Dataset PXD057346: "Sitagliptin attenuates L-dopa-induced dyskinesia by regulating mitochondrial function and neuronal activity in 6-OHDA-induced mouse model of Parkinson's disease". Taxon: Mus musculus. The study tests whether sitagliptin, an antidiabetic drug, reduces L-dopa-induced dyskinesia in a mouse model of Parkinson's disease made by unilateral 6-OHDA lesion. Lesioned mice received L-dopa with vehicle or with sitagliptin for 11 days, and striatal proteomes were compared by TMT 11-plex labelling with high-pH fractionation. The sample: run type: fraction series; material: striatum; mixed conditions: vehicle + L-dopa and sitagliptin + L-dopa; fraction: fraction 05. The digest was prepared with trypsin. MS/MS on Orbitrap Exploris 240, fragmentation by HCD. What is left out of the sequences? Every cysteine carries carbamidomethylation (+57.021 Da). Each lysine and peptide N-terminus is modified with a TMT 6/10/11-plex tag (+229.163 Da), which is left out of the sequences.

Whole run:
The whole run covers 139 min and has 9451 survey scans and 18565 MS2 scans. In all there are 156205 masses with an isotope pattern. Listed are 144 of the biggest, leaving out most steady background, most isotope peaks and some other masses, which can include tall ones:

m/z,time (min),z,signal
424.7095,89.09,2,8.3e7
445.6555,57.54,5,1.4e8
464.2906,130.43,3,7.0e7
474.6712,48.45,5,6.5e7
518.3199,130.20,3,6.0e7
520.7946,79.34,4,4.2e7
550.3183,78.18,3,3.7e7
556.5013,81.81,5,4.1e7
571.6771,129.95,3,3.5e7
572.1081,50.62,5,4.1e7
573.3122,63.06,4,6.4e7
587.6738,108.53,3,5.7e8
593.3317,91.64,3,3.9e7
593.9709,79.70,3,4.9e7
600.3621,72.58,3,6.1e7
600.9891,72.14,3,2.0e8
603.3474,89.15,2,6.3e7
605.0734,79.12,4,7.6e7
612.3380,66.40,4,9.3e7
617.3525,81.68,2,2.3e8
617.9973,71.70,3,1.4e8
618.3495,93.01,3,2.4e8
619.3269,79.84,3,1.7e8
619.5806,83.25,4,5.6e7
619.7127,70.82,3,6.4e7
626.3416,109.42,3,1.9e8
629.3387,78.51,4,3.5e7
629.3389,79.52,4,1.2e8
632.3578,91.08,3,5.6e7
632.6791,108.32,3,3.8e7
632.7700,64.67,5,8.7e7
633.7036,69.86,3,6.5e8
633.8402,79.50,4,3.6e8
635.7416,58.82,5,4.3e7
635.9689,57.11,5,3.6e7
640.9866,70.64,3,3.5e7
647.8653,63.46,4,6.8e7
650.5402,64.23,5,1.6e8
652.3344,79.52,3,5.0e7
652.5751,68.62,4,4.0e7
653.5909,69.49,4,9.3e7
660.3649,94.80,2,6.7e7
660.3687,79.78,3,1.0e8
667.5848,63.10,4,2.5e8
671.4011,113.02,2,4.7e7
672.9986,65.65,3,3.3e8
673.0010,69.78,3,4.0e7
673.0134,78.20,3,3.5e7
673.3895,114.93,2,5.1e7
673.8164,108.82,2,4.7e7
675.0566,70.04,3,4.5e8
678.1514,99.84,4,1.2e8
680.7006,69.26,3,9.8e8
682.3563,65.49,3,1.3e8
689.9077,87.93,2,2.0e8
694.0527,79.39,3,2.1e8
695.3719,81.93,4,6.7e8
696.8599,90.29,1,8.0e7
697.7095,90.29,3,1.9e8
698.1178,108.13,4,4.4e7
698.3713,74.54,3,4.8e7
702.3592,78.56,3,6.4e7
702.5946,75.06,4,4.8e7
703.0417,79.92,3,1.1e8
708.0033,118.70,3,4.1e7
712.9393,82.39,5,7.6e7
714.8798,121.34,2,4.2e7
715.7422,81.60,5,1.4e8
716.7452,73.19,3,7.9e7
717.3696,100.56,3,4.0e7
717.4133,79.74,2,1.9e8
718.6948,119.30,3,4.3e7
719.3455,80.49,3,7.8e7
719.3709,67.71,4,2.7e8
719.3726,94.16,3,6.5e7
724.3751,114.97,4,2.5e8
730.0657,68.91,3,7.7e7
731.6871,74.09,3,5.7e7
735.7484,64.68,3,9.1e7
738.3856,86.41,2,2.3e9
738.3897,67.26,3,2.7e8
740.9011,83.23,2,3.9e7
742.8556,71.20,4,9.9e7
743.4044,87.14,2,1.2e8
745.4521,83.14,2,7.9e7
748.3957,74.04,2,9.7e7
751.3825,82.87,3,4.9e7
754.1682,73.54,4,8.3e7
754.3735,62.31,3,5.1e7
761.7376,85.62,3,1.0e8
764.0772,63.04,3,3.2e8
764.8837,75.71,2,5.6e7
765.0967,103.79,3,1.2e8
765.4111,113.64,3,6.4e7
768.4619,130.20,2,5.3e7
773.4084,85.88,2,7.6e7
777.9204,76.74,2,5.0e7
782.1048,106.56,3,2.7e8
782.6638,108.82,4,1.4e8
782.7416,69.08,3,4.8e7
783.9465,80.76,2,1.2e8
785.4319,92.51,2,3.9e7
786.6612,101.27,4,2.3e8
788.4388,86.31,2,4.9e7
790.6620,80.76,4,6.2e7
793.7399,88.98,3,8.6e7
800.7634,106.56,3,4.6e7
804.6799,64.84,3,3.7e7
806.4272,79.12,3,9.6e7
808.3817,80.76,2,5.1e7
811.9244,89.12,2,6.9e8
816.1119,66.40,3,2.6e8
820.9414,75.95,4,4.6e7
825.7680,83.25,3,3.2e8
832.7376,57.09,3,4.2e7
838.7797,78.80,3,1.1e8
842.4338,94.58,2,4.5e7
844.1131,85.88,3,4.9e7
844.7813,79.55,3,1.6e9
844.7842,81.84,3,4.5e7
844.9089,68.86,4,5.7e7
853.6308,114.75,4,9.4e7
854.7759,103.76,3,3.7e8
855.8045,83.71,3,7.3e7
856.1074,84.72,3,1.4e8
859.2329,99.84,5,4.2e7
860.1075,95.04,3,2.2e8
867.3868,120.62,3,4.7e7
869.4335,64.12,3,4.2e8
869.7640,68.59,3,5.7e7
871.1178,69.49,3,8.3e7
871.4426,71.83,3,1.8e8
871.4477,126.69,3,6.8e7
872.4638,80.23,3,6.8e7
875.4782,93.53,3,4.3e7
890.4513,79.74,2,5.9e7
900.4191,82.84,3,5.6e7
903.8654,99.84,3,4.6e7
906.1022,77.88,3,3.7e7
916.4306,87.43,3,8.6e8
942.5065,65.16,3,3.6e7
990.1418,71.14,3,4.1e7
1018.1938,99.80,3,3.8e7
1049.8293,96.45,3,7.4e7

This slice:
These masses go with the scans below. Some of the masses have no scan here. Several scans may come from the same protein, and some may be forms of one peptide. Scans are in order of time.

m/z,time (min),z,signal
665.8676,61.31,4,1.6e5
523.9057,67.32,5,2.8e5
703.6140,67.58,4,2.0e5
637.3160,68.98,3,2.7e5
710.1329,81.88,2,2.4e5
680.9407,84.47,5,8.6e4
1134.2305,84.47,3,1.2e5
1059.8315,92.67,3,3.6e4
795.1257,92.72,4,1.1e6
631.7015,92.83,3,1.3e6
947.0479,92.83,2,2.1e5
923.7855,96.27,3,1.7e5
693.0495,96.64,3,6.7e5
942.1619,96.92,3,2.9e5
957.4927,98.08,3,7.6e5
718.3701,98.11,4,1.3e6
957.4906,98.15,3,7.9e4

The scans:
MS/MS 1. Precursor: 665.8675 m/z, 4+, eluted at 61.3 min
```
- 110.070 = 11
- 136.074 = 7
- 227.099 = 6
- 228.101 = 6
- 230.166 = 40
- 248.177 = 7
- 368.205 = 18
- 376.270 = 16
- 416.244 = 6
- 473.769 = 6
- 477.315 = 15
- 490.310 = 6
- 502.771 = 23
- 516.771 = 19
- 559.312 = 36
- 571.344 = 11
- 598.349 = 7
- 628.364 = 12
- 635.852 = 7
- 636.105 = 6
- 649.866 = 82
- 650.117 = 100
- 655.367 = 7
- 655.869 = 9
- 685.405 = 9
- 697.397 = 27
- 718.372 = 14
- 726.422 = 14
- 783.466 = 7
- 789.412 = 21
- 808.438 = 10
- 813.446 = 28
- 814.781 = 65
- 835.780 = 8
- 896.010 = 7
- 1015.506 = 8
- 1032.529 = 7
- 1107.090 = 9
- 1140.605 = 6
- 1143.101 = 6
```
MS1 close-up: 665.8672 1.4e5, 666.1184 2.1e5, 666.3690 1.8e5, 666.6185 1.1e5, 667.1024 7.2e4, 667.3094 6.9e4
Call: WYRAPEIM[+15.9949]LNSKGYTK - very high, 99%
Protein: Mitogen-activated protein kinase 1 (Mapk1, P63085) (or a close relative)
Fragment annotation:
m/z 136.074: imm Y
m/z 230.166: tag ion
m/z 368.205: b(3)^2
m/z 376.270: y(1)
m/z 416.244: b(1)
m/z 477.315: y(2)
m/z 516.771: b(6)^2
m/z 571.344: y(6)^2
m/z 628.364: y(7)^2
m/z 649.866: precursor-64^4
m/z 650.117: precursor-64^4 13C
m/z 697.397: y(4)
m/z 718.372: b(3)-17
m/z 789.412: b(4)-17
m/z 1015.506: b(6)-17
m/z 1032.529: b(6)
m/z 1143.101: b(15)^2

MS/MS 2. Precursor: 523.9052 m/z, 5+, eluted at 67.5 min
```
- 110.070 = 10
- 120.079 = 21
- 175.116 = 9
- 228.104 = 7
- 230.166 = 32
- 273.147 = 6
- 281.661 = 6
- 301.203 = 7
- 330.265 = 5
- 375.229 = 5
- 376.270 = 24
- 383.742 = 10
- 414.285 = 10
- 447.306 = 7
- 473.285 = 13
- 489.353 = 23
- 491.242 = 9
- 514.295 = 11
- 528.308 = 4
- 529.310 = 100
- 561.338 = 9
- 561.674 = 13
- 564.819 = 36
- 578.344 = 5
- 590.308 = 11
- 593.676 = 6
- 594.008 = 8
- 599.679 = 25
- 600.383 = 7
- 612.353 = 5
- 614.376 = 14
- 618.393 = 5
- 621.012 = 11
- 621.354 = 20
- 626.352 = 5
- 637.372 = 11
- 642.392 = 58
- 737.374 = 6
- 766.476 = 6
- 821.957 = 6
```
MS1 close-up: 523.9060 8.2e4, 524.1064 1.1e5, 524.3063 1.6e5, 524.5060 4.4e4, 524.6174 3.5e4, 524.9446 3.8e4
Call: ALDLLDKM[+15.9949]LTFNPHKR - very high, 99%
Protein: Mitogen-activated protein kinase 1 (Mapk1, P63085)
Fragment annotation:
m/z 110.070: imm H
m/z 120.079: imm F
m/z 175.116: y(1)
m/z 230.166: tag ion
m/z 301.203: b(1)
m/z 375.229: y(4)-17^2
m/z 383.742: y(4)^2
m/z 414.285: b(2)
m/z 473.285: DK internal
m/z 514.295: y(6)^2
m/z 529.310: b(3)
m/z 564.819: y(7)^2
m/z 612.353: y(8)-18^2
m/z 614.376: b(7)^2
m/z 621.012: y(11)^3
m/z 621.354: y(8)^2
m/z 642.392: b(4)
m/z 766.476: y(4)

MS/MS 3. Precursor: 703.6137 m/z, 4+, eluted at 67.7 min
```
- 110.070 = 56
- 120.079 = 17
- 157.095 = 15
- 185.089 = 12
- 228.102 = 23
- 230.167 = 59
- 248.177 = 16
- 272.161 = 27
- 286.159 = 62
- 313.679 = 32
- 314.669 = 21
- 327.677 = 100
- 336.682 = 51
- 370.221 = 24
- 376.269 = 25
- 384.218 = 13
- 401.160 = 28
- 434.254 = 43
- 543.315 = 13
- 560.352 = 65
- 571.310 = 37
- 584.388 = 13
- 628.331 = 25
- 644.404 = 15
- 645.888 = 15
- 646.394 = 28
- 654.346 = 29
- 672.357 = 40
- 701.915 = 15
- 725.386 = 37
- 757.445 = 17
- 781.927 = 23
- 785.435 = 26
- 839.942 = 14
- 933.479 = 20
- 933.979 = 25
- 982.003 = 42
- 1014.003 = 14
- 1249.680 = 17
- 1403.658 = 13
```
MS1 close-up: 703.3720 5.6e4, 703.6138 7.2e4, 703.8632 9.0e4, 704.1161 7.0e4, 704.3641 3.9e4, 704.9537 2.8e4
Call: GFHTIPSTDISM[+15.9949]FTLSRDPSK - high, 90%
Protein: Voltage-dependent calcium channel gamma-3 subunit (Cacng3, Q9JJV5)
Fragment annotation:
m/z 110.070: imm H
m/z 120.079: imm F
m/z 157.095: PS-28 internal
m/z 185.089: PS internal
m/z 230.167: tag ion
m/z 286.159: b(3)^2
m/z 327.677: b(4)-18^2
m/z 336.682: b(4)^2
m/z 376.269: y(1)
m/z 384.218: b(5)-18^2
m/z 401.160: PSTD internal
m/z 434.254: b(2)
m/z 543.315: a(3)
m/z 560.352: y(3)
m/z 571.310: b(3)
m/z 654.346: b(4)-18
m/z 672.357: b(4)
m/z 757.445: a(5)
m/z 785.435: b(5)
m/z 982.003: y(16)-64^2
m/z 1014.003: y(16)^2

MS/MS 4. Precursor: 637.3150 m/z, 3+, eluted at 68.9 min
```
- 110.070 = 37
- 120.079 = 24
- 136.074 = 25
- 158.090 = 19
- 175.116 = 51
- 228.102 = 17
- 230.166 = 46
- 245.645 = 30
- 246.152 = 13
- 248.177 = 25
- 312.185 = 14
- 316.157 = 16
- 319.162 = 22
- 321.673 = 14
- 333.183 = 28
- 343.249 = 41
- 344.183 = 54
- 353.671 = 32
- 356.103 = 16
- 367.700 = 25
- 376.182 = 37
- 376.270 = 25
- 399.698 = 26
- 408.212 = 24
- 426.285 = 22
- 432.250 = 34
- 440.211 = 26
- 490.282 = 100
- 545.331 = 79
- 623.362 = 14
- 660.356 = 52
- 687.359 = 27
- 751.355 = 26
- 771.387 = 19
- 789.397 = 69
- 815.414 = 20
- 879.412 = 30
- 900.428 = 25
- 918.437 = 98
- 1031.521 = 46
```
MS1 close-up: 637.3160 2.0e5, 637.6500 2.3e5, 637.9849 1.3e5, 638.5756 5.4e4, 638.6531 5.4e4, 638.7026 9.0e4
Call: LM[+15.9949]M[+15.9949]NQLEEDLVSAR - very high, 99%
Protein: Citron Rho-interacting kinase (Cit, P49025)
Fragment annotation:
m/z 158.090: y(1)-17
m/z 175.116: y(1)
m/z 230.166: tag ion
m/z 246.152: y(2)
m/z 316.157: y(3)-17
m/z 333.183: y(3)
m/z 343.249: b(1)
m/z 426.285: b(2)-64
m/z 432.250: y(4)
m/z 490.282: b(2)
m/z 545.331: y(5)
m/z 660.356: y(6)
m/z 687.359: b(4)-64
m/z 751.355: b(4)
m/z 771.387: y(7)-18
m/z 789.397: y(7)
m/z 815.414: b(5)-64
m/z 879.412: b(5)
m/z 900.428: y(8)-18
m/z 918.437: y(8)
m/z 1031.521: y(9)

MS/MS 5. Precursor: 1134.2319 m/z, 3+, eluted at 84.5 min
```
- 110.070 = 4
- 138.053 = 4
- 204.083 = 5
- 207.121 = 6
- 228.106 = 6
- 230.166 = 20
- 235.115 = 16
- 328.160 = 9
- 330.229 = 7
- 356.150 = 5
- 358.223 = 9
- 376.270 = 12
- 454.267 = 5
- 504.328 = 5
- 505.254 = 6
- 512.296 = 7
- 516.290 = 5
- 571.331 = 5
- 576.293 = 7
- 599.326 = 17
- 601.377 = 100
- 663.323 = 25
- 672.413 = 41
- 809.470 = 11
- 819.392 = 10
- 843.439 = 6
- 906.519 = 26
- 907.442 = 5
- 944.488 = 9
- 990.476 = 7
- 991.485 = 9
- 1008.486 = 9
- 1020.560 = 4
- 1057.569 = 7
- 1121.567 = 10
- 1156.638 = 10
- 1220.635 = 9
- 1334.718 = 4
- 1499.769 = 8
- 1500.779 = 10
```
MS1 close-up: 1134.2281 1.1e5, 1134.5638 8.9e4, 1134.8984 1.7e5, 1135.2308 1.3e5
Call: QM[+15.9949]ASPFTLVIDDPSGNSFVENPHAPQK - very high, 99%
Protein: Zinc finger protein ZPR1 (Zpr1, Q62384)
Fragment annotation:
m/z 110.070: imm H
m/z 207.121: PH-28 internal
m/z 230.166: tag ion
m/z 235.115: PH internal
m/z 330.229: a(1)
m/z 356.150: PSGN internal
m/z 358.223: b(1)
m/z 376.270: y(1)
m/z 504.328: y(2)
m/z 505.254: b(2)
m/z 512.296: b(3)-64
m/z 576.293: b(3)
m/z 599.326: b(4)-64
m/z 601.377: y(3)
m/z 663.323: b(4)
m/z 672.413: y(4)
m/z 809.470: y(5)
m/z 843.439: b(6)-64
m/z 906.519: y(6)
m/z 907.442: b(6)
m/z 944.488: b(7)-64
m/z 990.476: b(7)-18
m/z 1008.486: b(7)
m/z 1020.560: y(7)
m/z 1057.569: b(8)-64
m/z 1121.567: b(8)
m/z 1156.638: b(9)-64
m/z 1220.635: b(9)
m/z 1499.769: b(12)-64
m/z 1500.779: b(12)-64 13C

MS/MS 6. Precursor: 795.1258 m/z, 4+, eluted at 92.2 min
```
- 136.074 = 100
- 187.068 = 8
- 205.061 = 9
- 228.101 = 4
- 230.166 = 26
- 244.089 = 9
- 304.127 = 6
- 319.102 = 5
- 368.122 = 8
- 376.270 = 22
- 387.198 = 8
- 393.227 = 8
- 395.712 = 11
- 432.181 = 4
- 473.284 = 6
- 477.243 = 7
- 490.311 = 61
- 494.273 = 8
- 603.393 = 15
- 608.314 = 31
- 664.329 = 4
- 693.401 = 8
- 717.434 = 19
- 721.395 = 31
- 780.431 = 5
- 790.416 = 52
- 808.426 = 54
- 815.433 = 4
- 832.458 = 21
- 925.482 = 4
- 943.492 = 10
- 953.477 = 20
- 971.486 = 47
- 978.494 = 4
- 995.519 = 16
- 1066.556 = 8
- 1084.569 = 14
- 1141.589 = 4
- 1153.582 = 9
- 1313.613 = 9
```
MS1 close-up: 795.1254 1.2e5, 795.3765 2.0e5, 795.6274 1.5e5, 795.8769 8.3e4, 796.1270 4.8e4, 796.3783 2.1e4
Call: YTNLSYIGEGAYGM[+15.9949]VCSAYDNLNK - very high, 99%
Protein: Mitogen-activated protein kinase 1 (Mapk1, P63085)
Fragment annotation:
m/z 136.074: imm Y
m/z 187.068: GE internal
m/z 205.061: GM[+15.9949] internal
m/z 230.166: tag ion
m/z 244.089: GEG internal
m/z 304.127: GM[+15.9949]V internal
m/z 319.102: CSA internal
m/z 368.122: YGM[+15.9949] internal
m/z 376.270: y(1)
m/z 393.227: b(1)
m/z 473.284: y(2)-17
m/z 490.311: y(2)
m/z 494.273: b(2)
m/z 603.393: y(3)
m/z 608.314: b(3)
m/z 693.401: a(4)
m/z 717.434: y(4)
m/z 721.395: b(4)
m/z 780.431: a(5)
m/z 790.416: b(5)-18
m/z 808.426: b(5)
m/z 815.433: y(5)-17
m/z 832.458: y(5)
m/z 943.492: a(6)
m/z 953.477: b(6)-18
m/z 971.486: b(6)
m/z 978.494: y(6)-17
m/z 995.519: y(6)
m/z 1066.556: y(7)
m/z 1084.569: b(7)
m/z 1141.589: b(8)
m/z 1153.582: y(8)
m/z 1313.613: y(9)

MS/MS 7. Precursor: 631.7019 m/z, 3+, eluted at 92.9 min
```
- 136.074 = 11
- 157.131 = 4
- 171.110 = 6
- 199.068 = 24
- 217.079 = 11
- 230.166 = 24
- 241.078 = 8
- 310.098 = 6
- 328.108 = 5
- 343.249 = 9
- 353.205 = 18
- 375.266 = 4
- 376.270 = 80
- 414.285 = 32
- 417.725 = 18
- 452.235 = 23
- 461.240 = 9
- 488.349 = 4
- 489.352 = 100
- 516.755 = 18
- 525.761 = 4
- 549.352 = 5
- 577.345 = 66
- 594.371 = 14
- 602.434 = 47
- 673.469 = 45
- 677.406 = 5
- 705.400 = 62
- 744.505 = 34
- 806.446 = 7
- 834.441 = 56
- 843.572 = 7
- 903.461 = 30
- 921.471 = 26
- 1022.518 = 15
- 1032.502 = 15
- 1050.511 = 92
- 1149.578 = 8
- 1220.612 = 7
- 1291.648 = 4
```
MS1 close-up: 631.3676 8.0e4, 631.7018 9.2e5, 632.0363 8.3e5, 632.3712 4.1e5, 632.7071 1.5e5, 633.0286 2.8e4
Call: LAYQESEVAALLK - very high, 99%
Protein: Zinc finger SWIM domain-containing protein 8 (Zswim8, Q3UHH1)
Fragment annotation:
m/z 136.074: imm Y
m/z 171.110: VA internal
m/z 199.068: ES-18 internal
m/z 217.079: ES internal
m/z 230.166: tag ion
m/z 343.249: b(1)
m/z 376.270: y(1)
m/z 414.285: b(2)
m/z 489.352: y(2)
m/z 549.352: a(3)
m/z 577.345: b(3)
m/z 602.434: y(3)
m/z 673.469: y(4)
m/z 677.406: a(4)
m/z 705.400: b(4)
m/z 744.505: y(5)
m/z 806.446: a(5)
m/z 834.441: b(5)
m/z 843.572: y(6)
m/z 903.461: b(6)-18
m/z 921.471: b(6)
m/z 1022.518: a(7)
m/z 1032.502: b(7)-18
m/z 1050.511: b(7)
m/z 1149.578: b(8)
m/z 1220.612: b(9)
m/z 1291.648: b(10)

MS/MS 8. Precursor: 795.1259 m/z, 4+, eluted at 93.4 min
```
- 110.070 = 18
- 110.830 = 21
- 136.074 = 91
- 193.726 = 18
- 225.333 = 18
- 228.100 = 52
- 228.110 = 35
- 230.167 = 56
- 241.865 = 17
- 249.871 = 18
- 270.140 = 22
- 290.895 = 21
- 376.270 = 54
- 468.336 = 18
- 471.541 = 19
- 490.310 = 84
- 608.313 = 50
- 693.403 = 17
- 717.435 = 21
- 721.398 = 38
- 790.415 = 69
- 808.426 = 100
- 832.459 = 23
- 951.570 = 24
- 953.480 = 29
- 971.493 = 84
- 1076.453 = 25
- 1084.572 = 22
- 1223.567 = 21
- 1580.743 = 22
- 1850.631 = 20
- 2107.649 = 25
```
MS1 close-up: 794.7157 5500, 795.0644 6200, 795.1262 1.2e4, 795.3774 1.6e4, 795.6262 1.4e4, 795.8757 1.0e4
The same precursor as scan 6. The peaks in common include that scan's b(4), b(5), b(6), b(7), y(1), y(2), y(4) and y(5).
Call: YTNLSYIGEGAYGM[+15.9949]VCSAYDNLNK - high, 90%
Protein: Mitogen-activated protein kinase 1 (Mapk1, P63085)
Fragment annotation:
m/z 136.074: imm Y
m/z 230.167: tag ion
m/z 376.270: y(1)
m/z 490.310: y(2)
m/z 608.313: b(3)
m/z 693.403: a(4)
m/z 717.435: y(4)
m/z 721.398: b(4)
m/z 790.415: b(5)-18
m/z 808.426: b(5)
m/z 832.459: y(5)
m/z 953.480: b(6)-18
m/z 971.493: b(6)
m/z 1084.572: b(7)

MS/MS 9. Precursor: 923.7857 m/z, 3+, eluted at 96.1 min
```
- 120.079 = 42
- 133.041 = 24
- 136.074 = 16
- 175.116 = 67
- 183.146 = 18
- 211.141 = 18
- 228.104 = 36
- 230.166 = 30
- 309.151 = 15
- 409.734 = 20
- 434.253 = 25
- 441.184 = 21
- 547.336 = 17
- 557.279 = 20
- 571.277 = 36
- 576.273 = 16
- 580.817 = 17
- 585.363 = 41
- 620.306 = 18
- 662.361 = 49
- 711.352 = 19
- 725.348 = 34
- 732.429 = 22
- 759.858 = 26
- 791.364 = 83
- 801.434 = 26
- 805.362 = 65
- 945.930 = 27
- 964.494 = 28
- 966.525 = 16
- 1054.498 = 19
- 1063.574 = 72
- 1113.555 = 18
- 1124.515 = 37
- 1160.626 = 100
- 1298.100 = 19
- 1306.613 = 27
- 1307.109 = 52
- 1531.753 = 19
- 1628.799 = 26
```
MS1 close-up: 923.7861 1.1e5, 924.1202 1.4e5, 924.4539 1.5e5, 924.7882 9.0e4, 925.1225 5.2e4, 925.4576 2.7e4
Call: GFLDRYCPPNCPPSFFPITVR - very high, 99%
Protein: LIM domain kinase 1 (Limk1, P53668)
Fragment annotation:
m/z 120.079: imm F
m/z 133.041: imm C(cam)
m/z 136.074: imm Y
m/z 175.116: y(1)
m/z 183.146: PI-28 internal
m/z 211.141: PI internal
m/z 230.166: tag ion
m/z 309.151: PPN internal
m/z 409.734: b(5)^2
m/z 434.253: b(2)
m/z 547.336: b(3)
m/z 571.277: b(7)^2
m/z 576.273: PPSFF internal
m/z 580.817: y(10)^2
m/z 585.363: y(5)
m/z 662.361: b(4)
m/z 725.348: b(10)^2
m/z 732.429: y(6)
m/z 801.434: b(5)-17
m/z 805.362: b(11)^2
m/z 945.930: b(14)^2
m/z 964.494: b(6)-17
m/z 966.525: y(8)
m/z 1054.498: y(17)^2
m/z 1063.574: y(9)
m/z 1124.515: b(7)-17
m/z 1160.626: y(10)
m/z 1531.753: y(13)
m/z 1628.799: y(14)

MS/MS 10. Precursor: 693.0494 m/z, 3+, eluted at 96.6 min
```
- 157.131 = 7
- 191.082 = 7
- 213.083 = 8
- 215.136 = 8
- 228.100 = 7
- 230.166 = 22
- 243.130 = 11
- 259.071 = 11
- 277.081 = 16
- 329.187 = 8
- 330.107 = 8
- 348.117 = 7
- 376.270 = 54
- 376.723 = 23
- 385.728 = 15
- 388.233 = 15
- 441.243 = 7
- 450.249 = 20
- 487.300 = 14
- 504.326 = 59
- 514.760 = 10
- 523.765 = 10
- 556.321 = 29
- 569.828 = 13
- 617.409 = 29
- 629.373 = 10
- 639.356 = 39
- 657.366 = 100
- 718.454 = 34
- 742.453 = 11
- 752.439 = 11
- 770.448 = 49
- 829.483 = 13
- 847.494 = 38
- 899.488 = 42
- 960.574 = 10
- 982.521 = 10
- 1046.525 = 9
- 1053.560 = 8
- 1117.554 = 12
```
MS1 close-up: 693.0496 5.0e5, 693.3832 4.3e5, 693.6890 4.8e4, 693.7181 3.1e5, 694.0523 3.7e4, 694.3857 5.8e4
Call: ASPATIEM[+15.9949]AIETLQK - very high, 99%
Protein: Transcription factor RFX3 (Rfx3, P48381)
Fragment annotation:
m/z 215.136: TI internal
m/z 230.166: tag ion
m/z 243.130: IE internal
m/z 259.071: EM[+15.9949]-18 internal
m/z 277.081: EM[+15.9949] internal
m/z 330.107: EM[+15.9949]A-18 internal
m/z 348.117: EM[+15.9949]A internal
m/z 376.270: y(1)
m/z 388.233: b(2)
m/z 487.300: y(2)-17
m/z 504.326: y(2)
m/z 556.321: b(4)
m/z 617.409: y(3)
m/z 629.373: a(5)
m/z 639.356: b(5)-18
m/z 657.366: b(5)
m/z 718.454: y(4)
m/z 742.453: a(6)
m/z 752.439: b(6)-18
m/z 770.448: b(6)
m/z 829.483: y(5)-18
m/z 847.494: y(5)
m/z 899.488: b(7)
m/z 960.574: y(6)
m/z 982.521: b(8)-64
m/z 1046.525: b(8)
m/z 1053.560: b(9)-64
m/z 1117.554: b(9)

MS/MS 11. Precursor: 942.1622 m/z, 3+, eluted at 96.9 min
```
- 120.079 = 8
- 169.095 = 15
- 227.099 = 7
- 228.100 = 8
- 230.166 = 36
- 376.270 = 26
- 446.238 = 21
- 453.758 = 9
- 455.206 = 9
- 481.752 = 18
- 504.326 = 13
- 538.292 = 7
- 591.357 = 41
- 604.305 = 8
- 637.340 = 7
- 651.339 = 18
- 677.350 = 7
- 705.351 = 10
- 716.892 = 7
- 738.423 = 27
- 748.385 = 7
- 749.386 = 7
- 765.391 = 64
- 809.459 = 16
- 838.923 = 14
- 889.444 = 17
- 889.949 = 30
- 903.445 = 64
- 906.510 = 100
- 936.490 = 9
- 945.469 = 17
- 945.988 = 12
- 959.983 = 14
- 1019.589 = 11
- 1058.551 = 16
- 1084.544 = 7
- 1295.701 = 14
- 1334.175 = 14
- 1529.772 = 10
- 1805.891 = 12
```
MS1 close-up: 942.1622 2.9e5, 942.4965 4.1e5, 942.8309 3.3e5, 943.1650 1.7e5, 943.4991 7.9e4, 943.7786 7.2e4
Call: TDSATTRIPELDFEIPAFSQK - very high, 99%
Protein: Zinc finger protein ZPR1 (Zpr1, Q62384)
Fragment annotation:
m/z 120.079: imm F
m/z 169.095: PA internal
m/z 227.099: PE internal
m/z 230.166: tag ion
m/z 376.270: y(1)
m/z 446.238: b(2)
m/z 453.758: y(6)^2
m/z 455.206: PELD internal
m/z 481.752: b(7)^2
m/z 504.326: y(2)
m/z 538.292: b(8)^2
m/z 591.357: y(3)
m/z 604.305: b(4)
m/z 651.339: b(10)^2
m/z 705.351: b(5)
m/z 738.423: y(4)
m/z 765.391: b(12)^2
m/z 809.459: y(5)
m/z 838.923: b(13)^2
m/z 903.445: b(14)^2
m/z 906.510: y(6)
m/z 936.490: precursor-17^3
m/z 945.469: b(7)-17
m/z 959.983: b(15)^2
m/z 1019.589: y(7)
m/z 1058.551: b(8)-17
m/z 1295.701: y(9)
m/z 1529.772: b(12)
m/z 1805.891: b(14)

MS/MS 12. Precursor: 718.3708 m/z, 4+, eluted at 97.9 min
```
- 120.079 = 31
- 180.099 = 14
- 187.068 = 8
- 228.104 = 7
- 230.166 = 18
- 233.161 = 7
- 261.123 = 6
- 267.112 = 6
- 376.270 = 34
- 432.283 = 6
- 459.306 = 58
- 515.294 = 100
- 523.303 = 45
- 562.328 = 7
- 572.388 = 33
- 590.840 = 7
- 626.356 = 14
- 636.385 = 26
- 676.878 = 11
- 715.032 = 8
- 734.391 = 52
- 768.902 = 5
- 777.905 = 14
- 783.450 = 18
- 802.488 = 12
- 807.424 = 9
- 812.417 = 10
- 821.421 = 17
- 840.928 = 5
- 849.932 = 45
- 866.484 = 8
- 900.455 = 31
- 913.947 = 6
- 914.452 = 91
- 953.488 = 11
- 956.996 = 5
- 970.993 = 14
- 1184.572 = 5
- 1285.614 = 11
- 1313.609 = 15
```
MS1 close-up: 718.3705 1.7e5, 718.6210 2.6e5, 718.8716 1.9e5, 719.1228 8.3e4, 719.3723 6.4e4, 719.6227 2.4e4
Call: GLDPERIIGATDSSGELM[+15.9949]FLM[+15.9949]K - very high, 99%
Protein: Chromobox protein homolog 3 (Cbx3, P23198)
Fragment annotation:
m/z 120.079: imm F
m/z 187.068: GE internal
m/z 230.166: tag ion
m/z 261.123: LM[+15.9949] internal
m/z 376.270: y(1)
m/z 459.306: y(2)-64
m/z 515.294: b(3)
m/z 523.303: y(2)
m/z 562.328: b(8)^2
m/z 572.388: y(3)-64
m/z 590.840: b(9)^2
m/z 626.356: b(10)^2
m/z 636.385: y(3)
m/z 676.878: b(11)^2
m/z 734.391: b(12)^2
m/z 768.902: b(13)-18^2
m/z 777.905: b(13)^2
m/z 783.450: y(4)
m/z 812.417: b(14)-18^2
m/z 821.421: b(14)^2
m/z 840.928: b(15)-18^2
m/z 849.932: b(15)^2
m/z 866.484: y(5)-64
m/z 914.452: b(16)^2
m/z 970.993: b(17)^2

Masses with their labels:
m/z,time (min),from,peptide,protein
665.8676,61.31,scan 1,WYRAPEIM[+15.9949]LNSKGYTK,Mapk1 (or a close relative)
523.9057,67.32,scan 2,ALDLLDKM[+15.9949]LTFNPHKR,Mapk1
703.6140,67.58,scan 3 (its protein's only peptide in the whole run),GFHTIPSTDISM[+15.9949]FTLSRDPSK,Cacng3 (rests on one peptide)
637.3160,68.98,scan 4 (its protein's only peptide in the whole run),LM[+15.9949]M[+15.9949]NQLEEDLVSAR,Cit (rests on one peptide)
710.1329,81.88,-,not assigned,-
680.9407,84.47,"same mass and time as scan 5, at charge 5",QM[+15.9949]ASPFTLVIDDPSGNSFVENPHAPQK,Zpr1
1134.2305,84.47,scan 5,QM[+15.9949]ASPFTLVIDDPSGNSFVENPHAPQK,Zpr1
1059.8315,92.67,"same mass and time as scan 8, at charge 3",YTNLSYIGEGAYGM[+15.9949]VCSAYDNLNK,Mapk1
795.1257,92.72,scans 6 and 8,YTNLSYIGEGAYGM[+15.9949]VCSAYDNLNK,Mapk1
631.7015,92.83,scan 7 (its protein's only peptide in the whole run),LAYQESEVAALLK,Zswim8 (rests on one peptide)
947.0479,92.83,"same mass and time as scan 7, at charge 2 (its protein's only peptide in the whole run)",LAYQESEVAALLK,Zswim8 (rests on one peptide)
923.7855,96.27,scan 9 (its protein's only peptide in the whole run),GFLDRYCPPNCPPSFFPITVR,Limk1 (rests on one peptide)
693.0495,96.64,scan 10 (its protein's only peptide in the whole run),ASPATIEM[+15.9949]AIETLQK,Rfx3 (rests on one peptide)
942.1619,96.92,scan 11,TDSATTRIPELDFEIPAFSQK,Zpr1
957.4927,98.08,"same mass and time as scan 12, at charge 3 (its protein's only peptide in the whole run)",GLDPERIIGATDSSGELM[+15.9949]FLM[+15.9949]K,Cbx3 (rests on one peptide)
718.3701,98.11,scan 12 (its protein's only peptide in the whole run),GLDPERIIGATDSSGELM[+15.9949]FLM[+15.9949]K,Cbx3 (rests on one peptide)
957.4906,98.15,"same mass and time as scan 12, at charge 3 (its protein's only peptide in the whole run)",GLDPERIIGATDSSGELM[+15.9949]FLM[+15.9949]K,Cbx3 (rests on one peptide)

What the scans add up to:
- Scans 1, 2, 6 and 8: 3 peptides of Mitogen-activated protein kinase 1 (Mapk1, P63085). These scans cover residues 23-46, 190-205 and 284-299 of its 358 residues. 1 of the peptides could also come from a close relative.
- Scans 5 and 11: 2 peptides of Zinc finger protein ZPR1 (Zpr1, Q62384). These scans cover residues 120-140 and 187-213 of its 459 residues.